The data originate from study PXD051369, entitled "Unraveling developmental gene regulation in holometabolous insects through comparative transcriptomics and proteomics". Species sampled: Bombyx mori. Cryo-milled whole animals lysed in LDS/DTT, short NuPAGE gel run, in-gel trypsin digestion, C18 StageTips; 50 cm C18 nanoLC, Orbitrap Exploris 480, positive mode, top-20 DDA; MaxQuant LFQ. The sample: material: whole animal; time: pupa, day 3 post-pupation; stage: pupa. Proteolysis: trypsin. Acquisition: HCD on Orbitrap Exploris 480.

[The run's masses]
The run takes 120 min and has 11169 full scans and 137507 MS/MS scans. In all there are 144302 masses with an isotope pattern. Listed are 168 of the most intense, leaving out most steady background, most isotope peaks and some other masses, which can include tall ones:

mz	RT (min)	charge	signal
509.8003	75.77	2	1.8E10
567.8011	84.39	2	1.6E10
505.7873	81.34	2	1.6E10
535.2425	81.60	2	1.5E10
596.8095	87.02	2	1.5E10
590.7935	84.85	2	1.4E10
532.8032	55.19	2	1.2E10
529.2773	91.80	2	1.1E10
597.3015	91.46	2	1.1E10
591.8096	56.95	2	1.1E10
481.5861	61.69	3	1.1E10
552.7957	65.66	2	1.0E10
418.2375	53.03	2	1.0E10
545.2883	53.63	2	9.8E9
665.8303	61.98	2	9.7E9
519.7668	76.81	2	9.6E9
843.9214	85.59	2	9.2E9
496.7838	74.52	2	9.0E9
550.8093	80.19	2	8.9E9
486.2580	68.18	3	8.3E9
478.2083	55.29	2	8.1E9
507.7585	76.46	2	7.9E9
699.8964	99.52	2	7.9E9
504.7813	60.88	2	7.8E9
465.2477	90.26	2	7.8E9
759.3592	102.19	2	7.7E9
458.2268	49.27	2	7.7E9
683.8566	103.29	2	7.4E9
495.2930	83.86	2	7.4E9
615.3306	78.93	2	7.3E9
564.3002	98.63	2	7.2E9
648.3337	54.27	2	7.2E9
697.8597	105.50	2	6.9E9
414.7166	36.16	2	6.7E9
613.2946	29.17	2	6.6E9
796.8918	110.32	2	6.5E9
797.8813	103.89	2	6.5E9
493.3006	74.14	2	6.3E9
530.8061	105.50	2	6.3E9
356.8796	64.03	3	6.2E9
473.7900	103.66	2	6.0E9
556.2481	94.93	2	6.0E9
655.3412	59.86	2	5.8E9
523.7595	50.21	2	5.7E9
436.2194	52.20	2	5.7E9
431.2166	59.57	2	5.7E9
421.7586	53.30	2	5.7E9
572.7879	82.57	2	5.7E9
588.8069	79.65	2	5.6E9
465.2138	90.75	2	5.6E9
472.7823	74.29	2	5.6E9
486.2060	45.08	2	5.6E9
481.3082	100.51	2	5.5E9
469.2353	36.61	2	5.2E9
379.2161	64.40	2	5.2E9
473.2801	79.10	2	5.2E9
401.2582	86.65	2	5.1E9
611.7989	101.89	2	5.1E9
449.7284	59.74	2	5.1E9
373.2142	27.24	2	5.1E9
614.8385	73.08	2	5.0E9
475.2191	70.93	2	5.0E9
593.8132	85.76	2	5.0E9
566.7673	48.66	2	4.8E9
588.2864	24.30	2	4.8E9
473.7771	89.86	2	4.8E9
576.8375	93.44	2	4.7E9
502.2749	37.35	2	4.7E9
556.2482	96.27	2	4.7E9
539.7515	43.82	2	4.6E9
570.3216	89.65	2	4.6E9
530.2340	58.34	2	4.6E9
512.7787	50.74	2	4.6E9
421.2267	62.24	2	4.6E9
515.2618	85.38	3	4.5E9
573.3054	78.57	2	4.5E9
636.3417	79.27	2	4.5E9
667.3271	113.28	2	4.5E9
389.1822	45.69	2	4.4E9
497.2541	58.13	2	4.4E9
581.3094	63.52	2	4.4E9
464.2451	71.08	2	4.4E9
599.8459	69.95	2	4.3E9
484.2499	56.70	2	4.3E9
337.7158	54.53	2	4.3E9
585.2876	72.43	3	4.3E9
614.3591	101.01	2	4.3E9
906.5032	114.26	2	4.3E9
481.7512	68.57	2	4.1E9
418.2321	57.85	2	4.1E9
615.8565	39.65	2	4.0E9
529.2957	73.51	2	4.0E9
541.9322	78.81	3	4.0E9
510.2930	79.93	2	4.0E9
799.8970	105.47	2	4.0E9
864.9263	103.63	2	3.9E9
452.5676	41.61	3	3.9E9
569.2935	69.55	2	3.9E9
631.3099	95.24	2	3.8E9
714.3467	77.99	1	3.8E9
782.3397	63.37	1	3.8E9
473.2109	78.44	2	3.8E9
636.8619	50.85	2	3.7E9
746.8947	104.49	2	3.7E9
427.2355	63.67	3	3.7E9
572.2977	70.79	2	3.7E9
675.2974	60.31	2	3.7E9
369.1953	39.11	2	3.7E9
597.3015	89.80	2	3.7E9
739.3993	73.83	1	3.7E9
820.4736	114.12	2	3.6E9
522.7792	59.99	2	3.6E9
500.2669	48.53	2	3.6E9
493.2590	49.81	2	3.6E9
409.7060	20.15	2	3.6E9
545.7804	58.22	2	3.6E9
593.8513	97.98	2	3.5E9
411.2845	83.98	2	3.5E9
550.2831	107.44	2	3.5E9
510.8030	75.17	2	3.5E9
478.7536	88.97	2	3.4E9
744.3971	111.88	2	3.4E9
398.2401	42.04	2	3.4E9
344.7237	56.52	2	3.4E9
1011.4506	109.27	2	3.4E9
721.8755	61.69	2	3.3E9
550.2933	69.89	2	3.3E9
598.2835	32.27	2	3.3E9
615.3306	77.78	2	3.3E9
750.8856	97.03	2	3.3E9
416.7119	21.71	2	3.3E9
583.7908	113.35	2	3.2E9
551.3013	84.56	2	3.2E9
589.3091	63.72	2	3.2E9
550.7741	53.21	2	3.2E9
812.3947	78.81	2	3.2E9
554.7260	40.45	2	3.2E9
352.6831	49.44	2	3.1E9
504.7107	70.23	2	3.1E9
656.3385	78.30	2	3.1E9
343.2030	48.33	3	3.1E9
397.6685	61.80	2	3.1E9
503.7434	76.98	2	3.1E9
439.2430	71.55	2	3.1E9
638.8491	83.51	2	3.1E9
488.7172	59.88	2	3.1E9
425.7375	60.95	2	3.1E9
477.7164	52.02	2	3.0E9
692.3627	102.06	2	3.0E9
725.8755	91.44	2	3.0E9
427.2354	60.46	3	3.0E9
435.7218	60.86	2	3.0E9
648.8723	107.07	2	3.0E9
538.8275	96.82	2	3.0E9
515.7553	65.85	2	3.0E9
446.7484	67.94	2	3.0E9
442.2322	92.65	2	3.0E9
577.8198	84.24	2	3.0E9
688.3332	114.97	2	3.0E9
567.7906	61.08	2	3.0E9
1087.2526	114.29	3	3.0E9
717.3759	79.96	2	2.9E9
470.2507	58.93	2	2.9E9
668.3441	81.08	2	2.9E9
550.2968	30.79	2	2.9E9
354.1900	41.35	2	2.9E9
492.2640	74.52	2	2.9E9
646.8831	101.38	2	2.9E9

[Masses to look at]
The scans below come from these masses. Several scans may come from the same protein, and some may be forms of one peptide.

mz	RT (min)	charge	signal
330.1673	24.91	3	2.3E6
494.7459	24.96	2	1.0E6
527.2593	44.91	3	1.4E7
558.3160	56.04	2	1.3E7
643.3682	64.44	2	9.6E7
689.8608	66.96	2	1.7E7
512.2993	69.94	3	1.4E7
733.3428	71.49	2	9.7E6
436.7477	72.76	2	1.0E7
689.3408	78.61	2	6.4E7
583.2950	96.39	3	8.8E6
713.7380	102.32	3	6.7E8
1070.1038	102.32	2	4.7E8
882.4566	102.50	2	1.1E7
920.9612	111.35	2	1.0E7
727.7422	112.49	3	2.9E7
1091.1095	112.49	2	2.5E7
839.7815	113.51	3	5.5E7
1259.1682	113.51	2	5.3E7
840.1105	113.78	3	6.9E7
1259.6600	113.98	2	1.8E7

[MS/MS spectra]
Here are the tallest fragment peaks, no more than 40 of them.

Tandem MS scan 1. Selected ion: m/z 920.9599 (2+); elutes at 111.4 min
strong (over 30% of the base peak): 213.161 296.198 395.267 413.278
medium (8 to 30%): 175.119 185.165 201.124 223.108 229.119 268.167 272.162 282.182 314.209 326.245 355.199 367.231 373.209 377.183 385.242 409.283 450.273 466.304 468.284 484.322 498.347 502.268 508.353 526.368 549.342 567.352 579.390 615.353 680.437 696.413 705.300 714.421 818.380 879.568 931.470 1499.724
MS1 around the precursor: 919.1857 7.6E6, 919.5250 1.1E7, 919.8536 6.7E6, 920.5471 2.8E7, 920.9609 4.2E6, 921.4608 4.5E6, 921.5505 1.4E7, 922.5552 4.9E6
Fragment matches:
175.119,y1
705.300,y6
818.380,y7
931.470,y8
1499.724,y13
229.119,b2
201.124,a2
314.209,a3
Leading candidate: DLLPDDLQLLC(+57.02)PDGTR, strong, 90%
From: Transferrin-like domain-containing protein (A0A8R1WKA6)

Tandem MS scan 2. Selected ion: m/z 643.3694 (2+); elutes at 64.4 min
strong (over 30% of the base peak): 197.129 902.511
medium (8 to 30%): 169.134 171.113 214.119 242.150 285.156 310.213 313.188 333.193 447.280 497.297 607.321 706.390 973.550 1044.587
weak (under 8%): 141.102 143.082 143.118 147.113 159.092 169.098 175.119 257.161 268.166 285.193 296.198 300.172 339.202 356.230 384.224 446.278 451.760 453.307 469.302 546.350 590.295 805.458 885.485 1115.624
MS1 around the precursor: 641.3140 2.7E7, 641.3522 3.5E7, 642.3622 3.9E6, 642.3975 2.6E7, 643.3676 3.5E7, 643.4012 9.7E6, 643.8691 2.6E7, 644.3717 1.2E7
Fragment matches:
175.119,y1
607.321,y5
706.390,y6
805.458,y7
902.511,y8
451.760,y8++
973.550,y9
1044.587,y10
1115.624,y11
171.113,b2
242.150,b3
313.188,b4
384.224,b5
590.295,y5-NH3
885.485,y8-NH3
143.118,a2
285.193,a4
356.230,a5
141.102,int(AP-CO)
143.082,int(AA)
169.098,int(AP)
169.134,int(PV-CO)
197.129,int(PV)
214.119,int(AAA)
268.166,int(APV)
285.156,int(AAAA)
296.198,int(PVV)
339.202,int(AAPV)
Leading candidate: VAAAAPVVPTYAR, very strong, 99%
From: Putative cuticle protein (BmorCPH21, C0H6H7)

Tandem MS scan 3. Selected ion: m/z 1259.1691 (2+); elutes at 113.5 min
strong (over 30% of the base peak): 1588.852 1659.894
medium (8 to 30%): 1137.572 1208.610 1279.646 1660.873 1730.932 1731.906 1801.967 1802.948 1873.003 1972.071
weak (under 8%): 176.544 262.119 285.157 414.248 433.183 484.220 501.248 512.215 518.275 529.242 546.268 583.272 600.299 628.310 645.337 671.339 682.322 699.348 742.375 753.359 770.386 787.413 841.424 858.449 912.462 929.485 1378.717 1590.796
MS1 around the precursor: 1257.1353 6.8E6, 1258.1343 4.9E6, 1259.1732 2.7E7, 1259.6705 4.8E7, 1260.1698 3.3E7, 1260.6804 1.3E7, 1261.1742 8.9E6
Fragment matches:
414.248,y4
1137.572,y11
1208.610,y12
1279.646,y13
1378.717,y14
1588.852,y16
1659.894,y17
1730.932,y18
1801.967,y19
1873.003,y20
1972.071,y21
262.119,b2
433.183,b4
546.268,b5
645.337,b6
787.413,b8
858.449,b9
929.485,b10
529.242,b5-NH3
628.310,b6-NH3
699.348,b7-NH3
770.386,b8-NH3
841.424,b9-NH3
912.462,b10-NH3
518.275,a5
285.157,int(NGL)
Leading candidate: NFNGLVAAAAPLVAAPASYSFAPAAR, very strong, 99%
From: Putative cuticle protein (BmorCPH21, C0H6H7)

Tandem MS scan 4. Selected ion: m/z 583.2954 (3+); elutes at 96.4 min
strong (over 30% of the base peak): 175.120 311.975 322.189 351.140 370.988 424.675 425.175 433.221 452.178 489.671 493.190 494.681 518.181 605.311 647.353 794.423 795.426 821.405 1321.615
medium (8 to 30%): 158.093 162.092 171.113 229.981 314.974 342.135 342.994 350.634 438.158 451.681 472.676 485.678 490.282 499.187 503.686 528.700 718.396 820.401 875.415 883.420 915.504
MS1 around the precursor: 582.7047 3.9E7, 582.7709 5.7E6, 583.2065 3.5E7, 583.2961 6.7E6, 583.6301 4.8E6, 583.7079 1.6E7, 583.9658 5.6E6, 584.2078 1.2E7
Fragment matches:
175.120,y1
490.282,y4
605.311,y5
718.396,y6
1321.615,y11
171.113,b2
883.420,b9
158.093,y1-NH3
Leading candidate: VAGAKPEDDFLDMIAR, strong, 90%
From: G-protein-signaling modulator 2 (A0A8R2LW59)

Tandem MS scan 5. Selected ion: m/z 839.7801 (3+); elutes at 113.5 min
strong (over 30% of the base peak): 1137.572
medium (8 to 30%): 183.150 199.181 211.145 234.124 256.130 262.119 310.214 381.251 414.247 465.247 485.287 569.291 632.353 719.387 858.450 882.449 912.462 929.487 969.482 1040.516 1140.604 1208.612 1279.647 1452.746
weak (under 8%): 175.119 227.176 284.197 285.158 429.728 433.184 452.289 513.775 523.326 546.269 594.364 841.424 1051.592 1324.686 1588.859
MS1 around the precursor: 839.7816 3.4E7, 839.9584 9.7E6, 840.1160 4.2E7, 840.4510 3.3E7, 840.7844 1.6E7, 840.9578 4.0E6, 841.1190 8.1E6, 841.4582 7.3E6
Same neutral mass as scan 3, in a different charge state and at about the same time. The peaks in common include scan 3's b5, b9, b10, y4, y11, y12, y13 and y16.
Fragment matches:
175.119,y1
414.247,y4
485.287,y5
632.353,y6
719.387,y7
882.449,y8
969.482,y9
1040.516,y10
1137.572,y11
569.291,y11++
1208.612,y12
1279.647,y13
1588.859,y16
262.119,b2
433.184,b4
546.269,b5
858.450,b9
929.487,b10
841.424,b9-NH3
912.462,b10-NH3
234.124,a2
183.150,int(PL-CO)
211.145,int(PL)
256.130,int(PAS)
284.197,int(LVA)
285.158,int(NGL)
310.214,int(PLV)
381.251,int(APLV)
452.289,int(PLVAA)
Leading candidate: NFNGLVAAAAPLVAAPASYSFAPAAR, very strong, 99%
From: Putative cuticle protein (BmorCPH21, C0H6H7)

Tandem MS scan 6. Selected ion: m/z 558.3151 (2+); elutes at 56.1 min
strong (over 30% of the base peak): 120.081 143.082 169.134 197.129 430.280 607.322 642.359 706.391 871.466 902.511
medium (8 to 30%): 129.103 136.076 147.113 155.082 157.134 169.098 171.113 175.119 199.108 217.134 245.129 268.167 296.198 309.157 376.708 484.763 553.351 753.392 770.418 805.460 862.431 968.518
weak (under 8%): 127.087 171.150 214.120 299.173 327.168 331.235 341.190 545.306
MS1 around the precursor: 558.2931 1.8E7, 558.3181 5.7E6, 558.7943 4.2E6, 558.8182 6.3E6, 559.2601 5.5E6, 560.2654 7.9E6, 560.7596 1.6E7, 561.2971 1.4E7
Compared with scan 2, the neutral mass is about 170.11 Da lighter. The peaks in common include that scan's y1, y5, y6, y7 and y8. Shifted by that mass: scan 2's b4 to 143.082 (b2 here), b5 to 214.120 (b3 here).
Fragment matches:
175.119,y1
607.322,y5
706.391,y6
805.460,y7
902.511,y8
143.082,b2
214.120,b3
268.167,int(APV)
296.198,int(PVV)
136.076,imm Y
Leading candidate: AAAPVVPTYAR, very strong, 99%
From: Putative cuticle protein (BmorCPH21, C0H6H7)

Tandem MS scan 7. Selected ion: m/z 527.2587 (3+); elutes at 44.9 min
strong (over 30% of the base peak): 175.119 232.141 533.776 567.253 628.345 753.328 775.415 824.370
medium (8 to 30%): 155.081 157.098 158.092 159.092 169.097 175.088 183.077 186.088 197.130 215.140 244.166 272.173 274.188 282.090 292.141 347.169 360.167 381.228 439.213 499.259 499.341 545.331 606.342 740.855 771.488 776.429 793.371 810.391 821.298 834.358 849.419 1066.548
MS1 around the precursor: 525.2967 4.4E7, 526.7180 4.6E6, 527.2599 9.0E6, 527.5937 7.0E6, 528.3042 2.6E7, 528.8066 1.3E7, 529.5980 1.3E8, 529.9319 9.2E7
Fragment matches:
175.119,y1
274.188,y2
628.345,y5
775.415,y6
1066.548,y9
533.776,y9++
740.855,y13++
157.098,b2
158.092,y1-NH3
292.141,int(PGH)
439.213,int(PGHF)
Leading candidate: VGQNDPGHFPQEVR, very strong, 99%
From: G-protein-signaling modulator 2 (A0A8R2LW59)

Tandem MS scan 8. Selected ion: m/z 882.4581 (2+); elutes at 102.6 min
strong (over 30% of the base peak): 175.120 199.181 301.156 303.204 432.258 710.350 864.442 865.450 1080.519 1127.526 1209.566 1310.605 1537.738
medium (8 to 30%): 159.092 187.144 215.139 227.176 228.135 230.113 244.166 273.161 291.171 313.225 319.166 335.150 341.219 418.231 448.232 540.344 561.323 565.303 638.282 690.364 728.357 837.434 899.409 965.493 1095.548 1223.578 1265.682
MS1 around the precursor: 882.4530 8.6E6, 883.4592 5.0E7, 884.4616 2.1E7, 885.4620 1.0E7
Fragment matches:
175.120,y1
335.150,y2
448.232,y3
561.323,y4
690.364,y5
837.434,y6
965.493,y7
1080.519,y8
1209.566,y9
1310.605,y10
1537.738,y13
227.176,b2
341.219,b4
199.181,a2
313.225,a4
228.135,int(LGG)
Leading candidate: ILGGITEDQFELIC(+57.02)R, very strong, 99%
From: Transferrin-like domain-containing protein (A0A8R1WKA6)

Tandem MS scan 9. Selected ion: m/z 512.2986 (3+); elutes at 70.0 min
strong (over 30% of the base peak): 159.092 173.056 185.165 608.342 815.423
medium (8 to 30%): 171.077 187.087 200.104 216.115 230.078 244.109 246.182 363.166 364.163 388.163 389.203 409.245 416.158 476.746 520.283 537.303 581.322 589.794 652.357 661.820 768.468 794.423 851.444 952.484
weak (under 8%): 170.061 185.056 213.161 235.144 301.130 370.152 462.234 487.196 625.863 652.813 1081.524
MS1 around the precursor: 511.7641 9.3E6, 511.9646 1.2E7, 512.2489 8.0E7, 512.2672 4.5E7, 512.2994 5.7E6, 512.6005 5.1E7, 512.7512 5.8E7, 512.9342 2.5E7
Fragment matches: no ion series assigned
Leading candidate: unknown
Seems to contain ions of: DGGWAQYVK (2+, m/z 512.25): b2 173.056, b3 230.078, y2 246.182, y3 409.245, b4 416.158, b5 487.196, y4 537.303, y5 608.342, y6 794.423, y7 851.444

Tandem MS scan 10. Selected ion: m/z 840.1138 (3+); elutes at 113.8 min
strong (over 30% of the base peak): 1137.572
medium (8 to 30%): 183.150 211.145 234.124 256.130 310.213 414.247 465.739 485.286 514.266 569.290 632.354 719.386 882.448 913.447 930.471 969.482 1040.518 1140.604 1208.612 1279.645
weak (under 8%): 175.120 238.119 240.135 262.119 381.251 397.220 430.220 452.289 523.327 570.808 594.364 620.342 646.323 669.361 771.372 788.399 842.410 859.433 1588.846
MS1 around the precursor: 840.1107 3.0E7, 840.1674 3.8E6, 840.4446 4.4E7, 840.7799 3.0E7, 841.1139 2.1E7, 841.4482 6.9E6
Against scan 3, this peptide measures about 1.00 Da heavier. The peaks in common include scan 3's b2, y4, y11, y12, y13 and y16. Shifted by that mass: scan 3's b6 to 646.323, b8 to 788.399, b9 to 859.433, b10 to 930.471.
Fragment matches:
175.120,y1
414.247,y4
485.286,y5
632.354,y6
719.386,y7
882.448,y8
969.482,y9
1040.518,y10
1137.572,y11
569.290,y11++
1208.612,y12
1279.645,y13
1588.846,y16
262.119,b2
646.323,b6
788.399,b8
859.433,b9
930.471,b10
1140.604,b12
397.220,y4-NH3
771.372,b8-NH3
842.410,b9-NH3
913.447,b10-NH3
234.124,a2
183.150,int(PL-CO)
211.145,int(PL)
238.119,int(PAS-H2O)
240.135,int(AAP)
256.130,int(PAS)
310.213,int(PLV)
381.251,int(APLV)
452.289,int(PLVAA)
Leading candidate: NFN(+0.98)GLVAAAAPLVAAPASYSFAPAAR, strong, 95%
From: Putative cuticle protein (BmorCPH21, C0H6H7)

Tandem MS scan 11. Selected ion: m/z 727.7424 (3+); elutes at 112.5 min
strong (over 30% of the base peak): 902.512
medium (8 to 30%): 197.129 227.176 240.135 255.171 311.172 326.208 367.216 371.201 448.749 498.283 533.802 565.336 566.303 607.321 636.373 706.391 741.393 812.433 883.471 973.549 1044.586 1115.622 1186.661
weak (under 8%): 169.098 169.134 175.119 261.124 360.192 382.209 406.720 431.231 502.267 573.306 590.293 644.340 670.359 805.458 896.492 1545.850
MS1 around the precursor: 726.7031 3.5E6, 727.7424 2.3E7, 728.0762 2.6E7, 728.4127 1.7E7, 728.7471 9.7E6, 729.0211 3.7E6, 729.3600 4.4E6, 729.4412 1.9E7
Relative to scan 2, this peptide measures about 895.48 Da heavier. Shared peaks include scan 2's y1, y5, y6, y7, y8, y9, y10 and y11.
Fragment matches:
175.119,y1
607.321,y5
706.391,y6
805.458,y7
902.512,y8
973.549,y9
1044.586,y10
1115.622,y11
1186.661,y12
1545.850,y15
255.171,b2
326.208,b3
565.336,b6
636.373,b7
896.492,b9
590.293,y5-NH3
227.176,a2
169.098,int(AP)
169.134,int(PV-CO)
197.129,int(PV)
240.135,int(APA)
261.124,int(PY)
311.172,int(APAA)
360.192,int(PYV)
431.231,int(APYV)
502.267,int(PYVAA)
573.306,int(PYVAAA)
Leading candidate: (+42.01)-LVAPAAAPYVAAAAPVVPTYAR, moderate, 80%
From: Putative cuticle protein (BmorCPH21, C0H6H7), if the peptide is right

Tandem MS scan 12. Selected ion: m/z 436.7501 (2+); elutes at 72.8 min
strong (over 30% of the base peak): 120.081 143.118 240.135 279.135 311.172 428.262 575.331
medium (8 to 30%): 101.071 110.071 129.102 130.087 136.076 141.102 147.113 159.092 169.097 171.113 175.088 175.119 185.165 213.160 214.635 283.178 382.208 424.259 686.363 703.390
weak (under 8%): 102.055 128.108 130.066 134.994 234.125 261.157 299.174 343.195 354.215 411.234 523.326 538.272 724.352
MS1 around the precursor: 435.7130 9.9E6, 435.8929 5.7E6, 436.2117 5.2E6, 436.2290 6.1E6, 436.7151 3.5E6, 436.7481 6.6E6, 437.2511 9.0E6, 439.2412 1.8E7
Fragment matches:
279.135,y2
213.160,b2
523.326,b6
185.165,a2
136.076,imm Y
Leading candidate: LVAPAAAPY, weak, 60%
From: Putative cuticle protein (BmorCPH21, C0H6H7), if the peptide is right

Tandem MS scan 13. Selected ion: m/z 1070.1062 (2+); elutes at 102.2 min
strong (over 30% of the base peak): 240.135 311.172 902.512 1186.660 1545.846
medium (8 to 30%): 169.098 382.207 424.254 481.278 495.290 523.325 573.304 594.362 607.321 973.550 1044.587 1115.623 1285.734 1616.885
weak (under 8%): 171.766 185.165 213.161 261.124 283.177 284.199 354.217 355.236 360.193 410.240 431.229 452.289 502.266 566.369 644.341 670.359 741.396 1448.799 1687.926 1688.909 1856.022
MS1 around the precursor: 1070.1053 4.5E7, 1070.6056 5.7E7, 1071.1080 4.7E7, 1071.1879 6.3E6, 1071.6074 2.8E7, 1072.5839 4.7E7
Relative to scan 2, this peptide measures about 853.47 Da heavier. Recurring here: scan 2's y5, y8, y9, y10 and y11.
Fragment matches:
607.321,y5
902.512,y8
973.550,y9
1044.587,y10
1115.623,y11
1186.660,y12
1285.734,y13
1448.799,y14
1545.846,y15
1616.885,y16
1687.926,y17
1856.022,y19
213.161,b2
284.199,b3
452.289,b5
523.325,b6
594.362,b7
185.165,a2
566.369,a7
169.098,int(AP)
240.135,int(APA)
261.124,int(PY)
311.172,int(APAA)
360.193,int(PYV)
431.229,int(APYV)
502.266,int(PYVAA)
573.304,int(PYVAAA)
Leading candidate: LVAPAAAPYVAAAAPVVPTYAR, very strong, 99%
From: Putative cuticle protein (BmorCPH21, C0H6H7)

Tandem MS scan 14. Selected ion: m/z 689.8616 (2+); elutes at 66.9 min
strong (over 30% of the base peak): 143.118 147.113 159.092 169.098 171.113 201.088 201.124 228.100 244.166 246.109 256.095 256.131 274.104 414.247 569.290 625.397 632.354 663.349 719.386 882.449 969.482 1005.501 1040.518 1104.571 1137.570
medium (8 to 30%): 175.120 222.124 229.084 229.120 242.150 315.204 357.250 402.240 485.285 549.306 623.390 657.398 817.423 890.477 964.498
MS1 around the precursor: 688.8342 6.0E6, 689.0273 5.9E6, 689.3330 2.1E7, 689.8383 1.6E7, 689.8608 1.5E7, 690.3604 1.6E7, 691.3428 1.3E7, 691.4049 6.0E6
Compared with scan 5, the neutral mass is about 1138.61 Da lighter. Shared peaks include scan 5's y5, y6, y7, y8, y9, y10, y11 and y11++.
Fragment matches:
175.120,y1
414.247,y4
485.285,y5
632.354,y6
719.386,y7
882.449,y8
969.482,y9
1040.518,y10
1137.570,y11
569.290,y11++
171.113,b2
242.150,b3
143.118,a2
256.131,int(PAS)
Leading candidate: VAAPASYSFAPAAR, very strong, 99%
From: Putative cuticle protein (BmorCPH21, C0H6H7)

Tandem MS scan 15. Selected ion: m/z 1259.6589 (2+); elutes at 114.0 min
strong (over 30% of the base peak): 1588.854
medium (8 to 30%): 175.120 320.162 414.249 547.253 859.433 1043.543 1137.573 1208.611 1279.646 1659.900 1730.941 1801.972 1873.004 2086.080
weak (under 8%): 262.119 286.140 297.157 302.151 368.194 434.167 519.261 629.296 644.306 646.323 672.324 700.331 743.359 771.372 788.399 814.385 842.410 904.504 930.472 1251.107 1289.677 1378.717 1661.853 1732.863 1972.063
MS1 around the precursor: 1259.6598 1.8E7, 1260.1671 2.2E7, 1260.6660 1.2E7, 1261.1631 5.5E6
Same neutral mass as scan 10, in a different charge state and at about the same time. Shared peaks include that scan's b9, b10, y1, y4, y11, y12, y13 and y16.
Fragment matches:
175.120,y1
414.249,y4
1137.573,y11
1208.611,y12
1279.646,y13
1378.717,y14
1588.854,y16
1659.900,y17
1730.941,y18
1801.972,y19
1873.004,y20
1972.063,y21
262.119,b2
434.167,b4
547.253,b5
646.323,b6
788.399,b8
859.433,b9
930.472,b10
629.296,b6-NH3
700.331,b7-NH3
771.372,b8-NH3
842.410,b9-NH3
519.261,a5
286.140,int(N(+0.98)GL)
Leading candidate: NFN(+0.98)GLVAAAAPLVAAPASYSFAPAAR, very strong, 98%
From: Putative cuticle protein (BmorCPH21, C0H6H7)

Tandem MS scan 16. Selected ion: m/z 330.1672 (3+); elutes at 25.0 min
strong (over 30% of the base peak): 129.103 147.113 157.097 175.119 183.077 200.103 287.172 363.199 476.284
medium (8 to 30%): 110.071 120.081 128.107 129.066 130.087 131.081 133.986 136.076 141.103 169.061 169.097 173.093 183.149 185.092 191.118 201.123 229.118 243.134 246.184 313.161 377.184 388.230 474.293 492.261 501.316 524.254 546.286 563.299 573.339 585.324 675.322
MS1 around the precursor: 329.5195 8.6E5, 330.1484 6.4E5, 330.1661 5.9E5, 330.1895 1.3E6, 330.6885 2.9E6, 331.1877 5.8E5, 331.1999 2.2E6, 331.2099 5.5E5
Fragment matches:
175.119,y1
546.286,y4
675.322,y5
110.071,imm H
136.076,imm Y
Leading candidate: IAEEYHAR, strong, 90%
From: G-protein-signaling modulator 2 (A0A8R2LW59)

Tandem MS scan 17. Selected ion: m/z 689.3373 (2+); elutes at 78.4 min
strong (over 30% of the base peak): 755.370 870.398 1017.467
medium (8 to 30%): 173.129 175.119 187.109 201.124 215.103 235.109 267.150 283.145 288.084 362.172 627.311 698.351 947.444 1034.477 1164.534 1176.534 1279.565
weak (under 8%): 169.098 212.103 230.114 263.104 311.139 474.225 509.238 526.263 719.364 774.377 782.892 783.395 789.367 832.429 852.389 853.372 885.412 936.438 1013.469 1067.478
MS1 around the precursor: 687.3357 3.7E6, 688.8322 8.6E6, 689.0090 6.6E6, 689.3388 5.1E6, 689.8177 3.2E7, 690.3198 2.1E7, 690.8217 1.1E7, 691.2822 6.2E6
Fragment matches:
175.119,y1
947.444,y7
474.225,y7++
1034.477,y8
230.114,b3
212.103,b3-H2O
Leading candidate: AASLSPELSC(+57.02)WR picked at isotope +1, strong, 85%
From: Transferrin-like domain-containing protein (A0A8R1WKA6)

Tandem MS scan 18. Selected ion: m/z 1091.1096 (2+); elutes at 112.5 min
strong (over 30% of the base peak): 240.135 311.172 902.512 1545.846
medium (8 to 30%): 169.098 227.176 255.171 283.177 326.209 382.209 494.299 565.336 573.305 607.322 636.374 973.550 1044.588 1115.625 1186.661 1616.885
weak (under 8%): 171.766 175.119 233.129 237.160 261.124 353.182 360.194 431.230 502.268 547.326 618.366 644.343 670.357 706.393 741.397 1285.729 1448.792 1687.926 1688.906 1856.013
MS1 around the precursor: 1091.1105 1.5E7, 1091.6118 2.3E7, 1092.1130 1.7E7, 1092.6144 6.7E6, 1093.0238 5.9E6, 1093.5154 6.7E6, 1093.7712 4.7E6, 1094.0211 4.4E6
Relative to scan 13, this peptide measures about 42.01 Da heavier. Shared peaks include that scan's y11, y12, y13, y14, y15, y16, y17 and y19. Moved by the same mass: that scan's b2 to 255.171, b3 to 326.209, b5 to 494.299, b6 to 565.336, b7 to 636.374.
Fragment matches:
175.119,y1
607.322,y5
706.393,y6
902.512,y8
973.550,y9
1044.588,y10
1115.625,y11
1186.661,y12
1285.729,y13
1448.792,y14
1545.846,y15
1616.885,y16
1687.926,y17
1856.013,y19
255.171,b2
326.209,b3
494.299,b5
565.336,b6
636.374,b7
237.160,b2-H2O
547.326,b6-H2O
618.366,b7-H2O
227.176,a2
169.098,int(AP)
233.129,int(PY-CO)
240.135,int(APA)
261.124,int(PY)
311.172,int(APAA)
360.194,int(PYV)
431.230,int(APYV)
502.268,int(PYVAA)
573.305,int(PYVAAA)
Leading candidate: (+42.01)-LVAPAAAPYVAAAAPVVPTYAR, moderate, 70%
From: Putative cuticle protein (BmorCPH21, C0H6H7), if the peptide is right

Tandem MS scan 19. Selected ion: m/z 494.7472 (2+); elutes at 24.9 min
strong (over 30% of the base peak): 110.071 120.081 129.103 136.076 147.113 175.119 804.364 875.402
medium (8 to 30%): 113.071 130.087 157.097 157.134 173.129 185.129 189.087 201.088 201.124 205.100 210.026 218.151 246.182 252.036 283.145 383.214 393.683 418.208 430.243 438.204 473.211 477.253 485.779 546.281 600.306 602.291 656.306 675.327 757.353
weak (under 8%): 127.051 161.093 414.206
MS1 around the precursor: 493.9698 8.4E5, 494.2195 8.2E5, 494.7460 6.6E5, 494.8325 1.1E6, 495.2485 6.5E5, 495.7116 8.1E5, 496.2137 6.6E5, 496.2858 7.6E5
The same neutral mass as scan 16, in a different charge state and at about the same time. Recurring here: scan 16's y1, y4 and y5.
Fragment matches:
175.119,y1
383.214,y3
546.281,y4
675.327,y5
804.364,y6
875.402,y7
438.204,y7++
185.129,b2
393.683,y6-H2O++
157.134,a2
201.088,int(AE)
110.071,imm H
136.076,imm Y
Leading candidate: IAEEYHAR, very strong, 99%
From: G-protein-signaling modulator 2 (A0A8R2LW59)

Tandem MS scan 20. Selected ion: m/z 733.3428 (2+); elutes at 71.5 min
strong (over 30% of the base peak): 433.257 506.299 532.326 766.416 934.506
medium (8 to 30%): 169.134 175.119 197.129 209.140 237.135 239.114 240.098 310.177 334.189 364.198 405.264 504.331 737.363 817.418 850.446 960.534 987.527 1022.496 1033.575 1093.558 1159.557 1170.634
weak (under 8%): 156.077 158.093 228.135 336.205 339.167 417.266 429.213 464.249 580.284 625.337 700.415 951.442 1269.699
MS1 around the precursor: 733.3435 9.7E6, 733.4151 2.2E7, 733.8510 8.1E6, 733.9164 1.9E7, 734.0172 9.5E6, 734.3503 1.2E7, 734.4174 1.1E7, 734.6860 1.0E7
Fragment matches:
175.119,y1
1093.558,y9
158.093,y1-NH3
240.098,b2-H2O
Leading candidate: EQDPDTDLTYLR, weak, 60%
From: Transferrin-like domain-containing protein (A0A8R1WKA6), if the peptide is right
Probable co-eluting peptide: VPVHVPAPYPVYK (2+, m/z 733.41): b2 197.129, y2 310.177, b4 433.257, y4 506.299, b5 532.326, b7 700.415, y6 766.416, y8 934.506, b9 960.534, y9 1033.575, y10 1170.634, y11 1269.699

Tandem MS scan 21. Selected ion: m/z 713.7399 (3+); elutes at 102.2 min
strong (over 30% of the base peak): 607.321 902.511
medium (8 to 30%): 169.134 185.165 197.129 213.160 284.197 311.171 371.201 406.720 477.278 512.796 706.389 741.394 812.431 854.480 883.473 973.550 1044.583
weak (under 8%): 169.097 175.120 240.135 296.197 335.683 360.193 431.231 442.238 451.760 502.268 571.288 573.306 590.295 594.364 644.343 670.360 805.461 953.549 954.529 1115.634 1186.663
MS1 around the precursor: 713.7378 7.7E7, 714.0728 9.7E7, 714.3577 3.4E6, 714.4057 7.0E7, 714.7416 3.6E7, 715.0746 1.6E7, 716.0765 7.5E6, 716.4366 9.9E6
Same neutral mass as scan 13, at another charge and at about the same time. Shared peaks include that scan's b3, b7, y5, y8, y9, y10, y11 and y12.
Fragment matches:
175.120,y1
607.321,y5
706.389,y6
805.461,y7
902.511,y8
451.760,y8++
973.550,y9
1044.583,y10
1115.634,y11
1186.663,y12
213.160,b2
284.197,b3
594.364,b7
854.480,b9
953.549,b10
590.295,y5-NH3
185.165,a2
169.097,int(AP)
169.134,int(PV-CO)
197.129,int(PV)
240.135,int(APA)
296.197,int(PVV)
311.171,int(APAA)
360.193,int(PYV)
431.231,int(APYV)
502.268,int(PYVAA)
571.288,int(PAAAPY)
573.306,int(PYVAAA)
Leading candidate: LVAPAAAPYVAAAAPVVPTYAR, very strong, 99%
From: Putative cuticle protein (BmorCPH21, C0H6H7)

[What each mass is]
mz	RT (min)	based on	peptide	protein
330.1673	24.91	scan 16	IAEEYHAR	G-protein-signaling modulator 2 (A0A8R2LW59)
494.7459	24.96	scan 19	IAEEYHAR	G-protein-signaling modulator 2 (A0A8R2LW59)
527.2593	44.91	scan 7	VGQNDPGHFPQEVR	G-protein-signaling modulator 2 (A0A8R2LW59)
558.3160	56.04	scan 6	AAAPVVPTYAR	BmorCPH21
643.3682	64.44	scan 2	VAAAAPVVPTYAR	BmorCPH21
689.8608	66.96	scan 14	VAAPASYSFAPAAR	BmorCPH21
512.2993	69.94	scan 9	unknown	-
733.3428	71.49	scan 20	EQDPDTDLTYLR (uncertain)	Transferrin-like domain-containing protein (A0A8R1WKA6), if the peptide is right
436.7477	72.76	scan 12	LVAPAAAPY (uncertain)	BmorCPH21, if the peptide is right
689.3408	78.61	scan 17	AASLSPELSC(+57.02)WR picked at isotope +1	Transferrin-like domain-containing protein (A0A8R1WKA6)
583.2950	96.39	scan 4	VAGAKPEDDFLDMIAR	G-protein-signaling modulator 2 (A0A8R2LW59)
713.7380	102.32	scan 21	LVAPAAAPYVAAAAPVVPTYAR	BmorCPH21
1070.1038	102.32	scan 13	LVAPAAAPYVAAAAPVVPTYAR	BmorCPH21
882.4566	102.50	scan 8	ILGGITEDQFELIC(+57.02)R	Transferrin-like domain-containing protein (A0A8R1WKA6)
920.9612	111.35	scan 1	DLLPDDLQLLC(+57.02)PDGTR	Transferrin-like domain-containing protein (A0A8R1WKA6)
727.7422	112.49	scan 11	(+42.01)-LVAPAAAPYVAAAAPVVPTYAR (uncertain)	BmorCPH21, if the peptide is right
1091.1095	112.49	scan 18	(+42.01)-LVAPAAAPYVAAAAPVVPTYAR (uncertain)	BmorCPH21, if the peptide is right
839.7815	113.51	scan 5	NFNGLVAAAAPLVAAPASYSFAPAAR	BmorCPH21
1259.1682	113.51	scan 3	NFNGLVAAAAPLVAAPASYSFAPAAR	BmorCPH21
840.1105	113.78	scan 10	NFN(+0.98)GLVAAAAPLVAAPASYSFAPAAR	BmorCPH21
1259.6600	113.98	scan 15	NFN(+0.98)GLVAAAAPLVAAPASYSFAPAAR	BmorCPH21

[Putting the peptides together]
- Scans 1, 8 and 17: 3 peptides of Transferrin-like domain-containing protein (A0A8R1WKA6). These scans cover residues 274-288, 495-506 and 702-717 of its 856 residues. Scan 20 may belong here too.
- Scans 2, 3, 5, 6, 10, 13, 14, 15 and 21: 5 peptides of Putative cuticle protein (BmorCPH21, C0H6H7). These scans cover residues 61-108 of its 149 residues. Scans 11, 12 and 18 may belong here too.
- Scans 4, 7, 16 and 19: 3 peptides of G-protein-signaling modulator 2 (A0A8R2LW59). These scans cover residues 161-174, 299-306 and 550-565 of its 631 residues.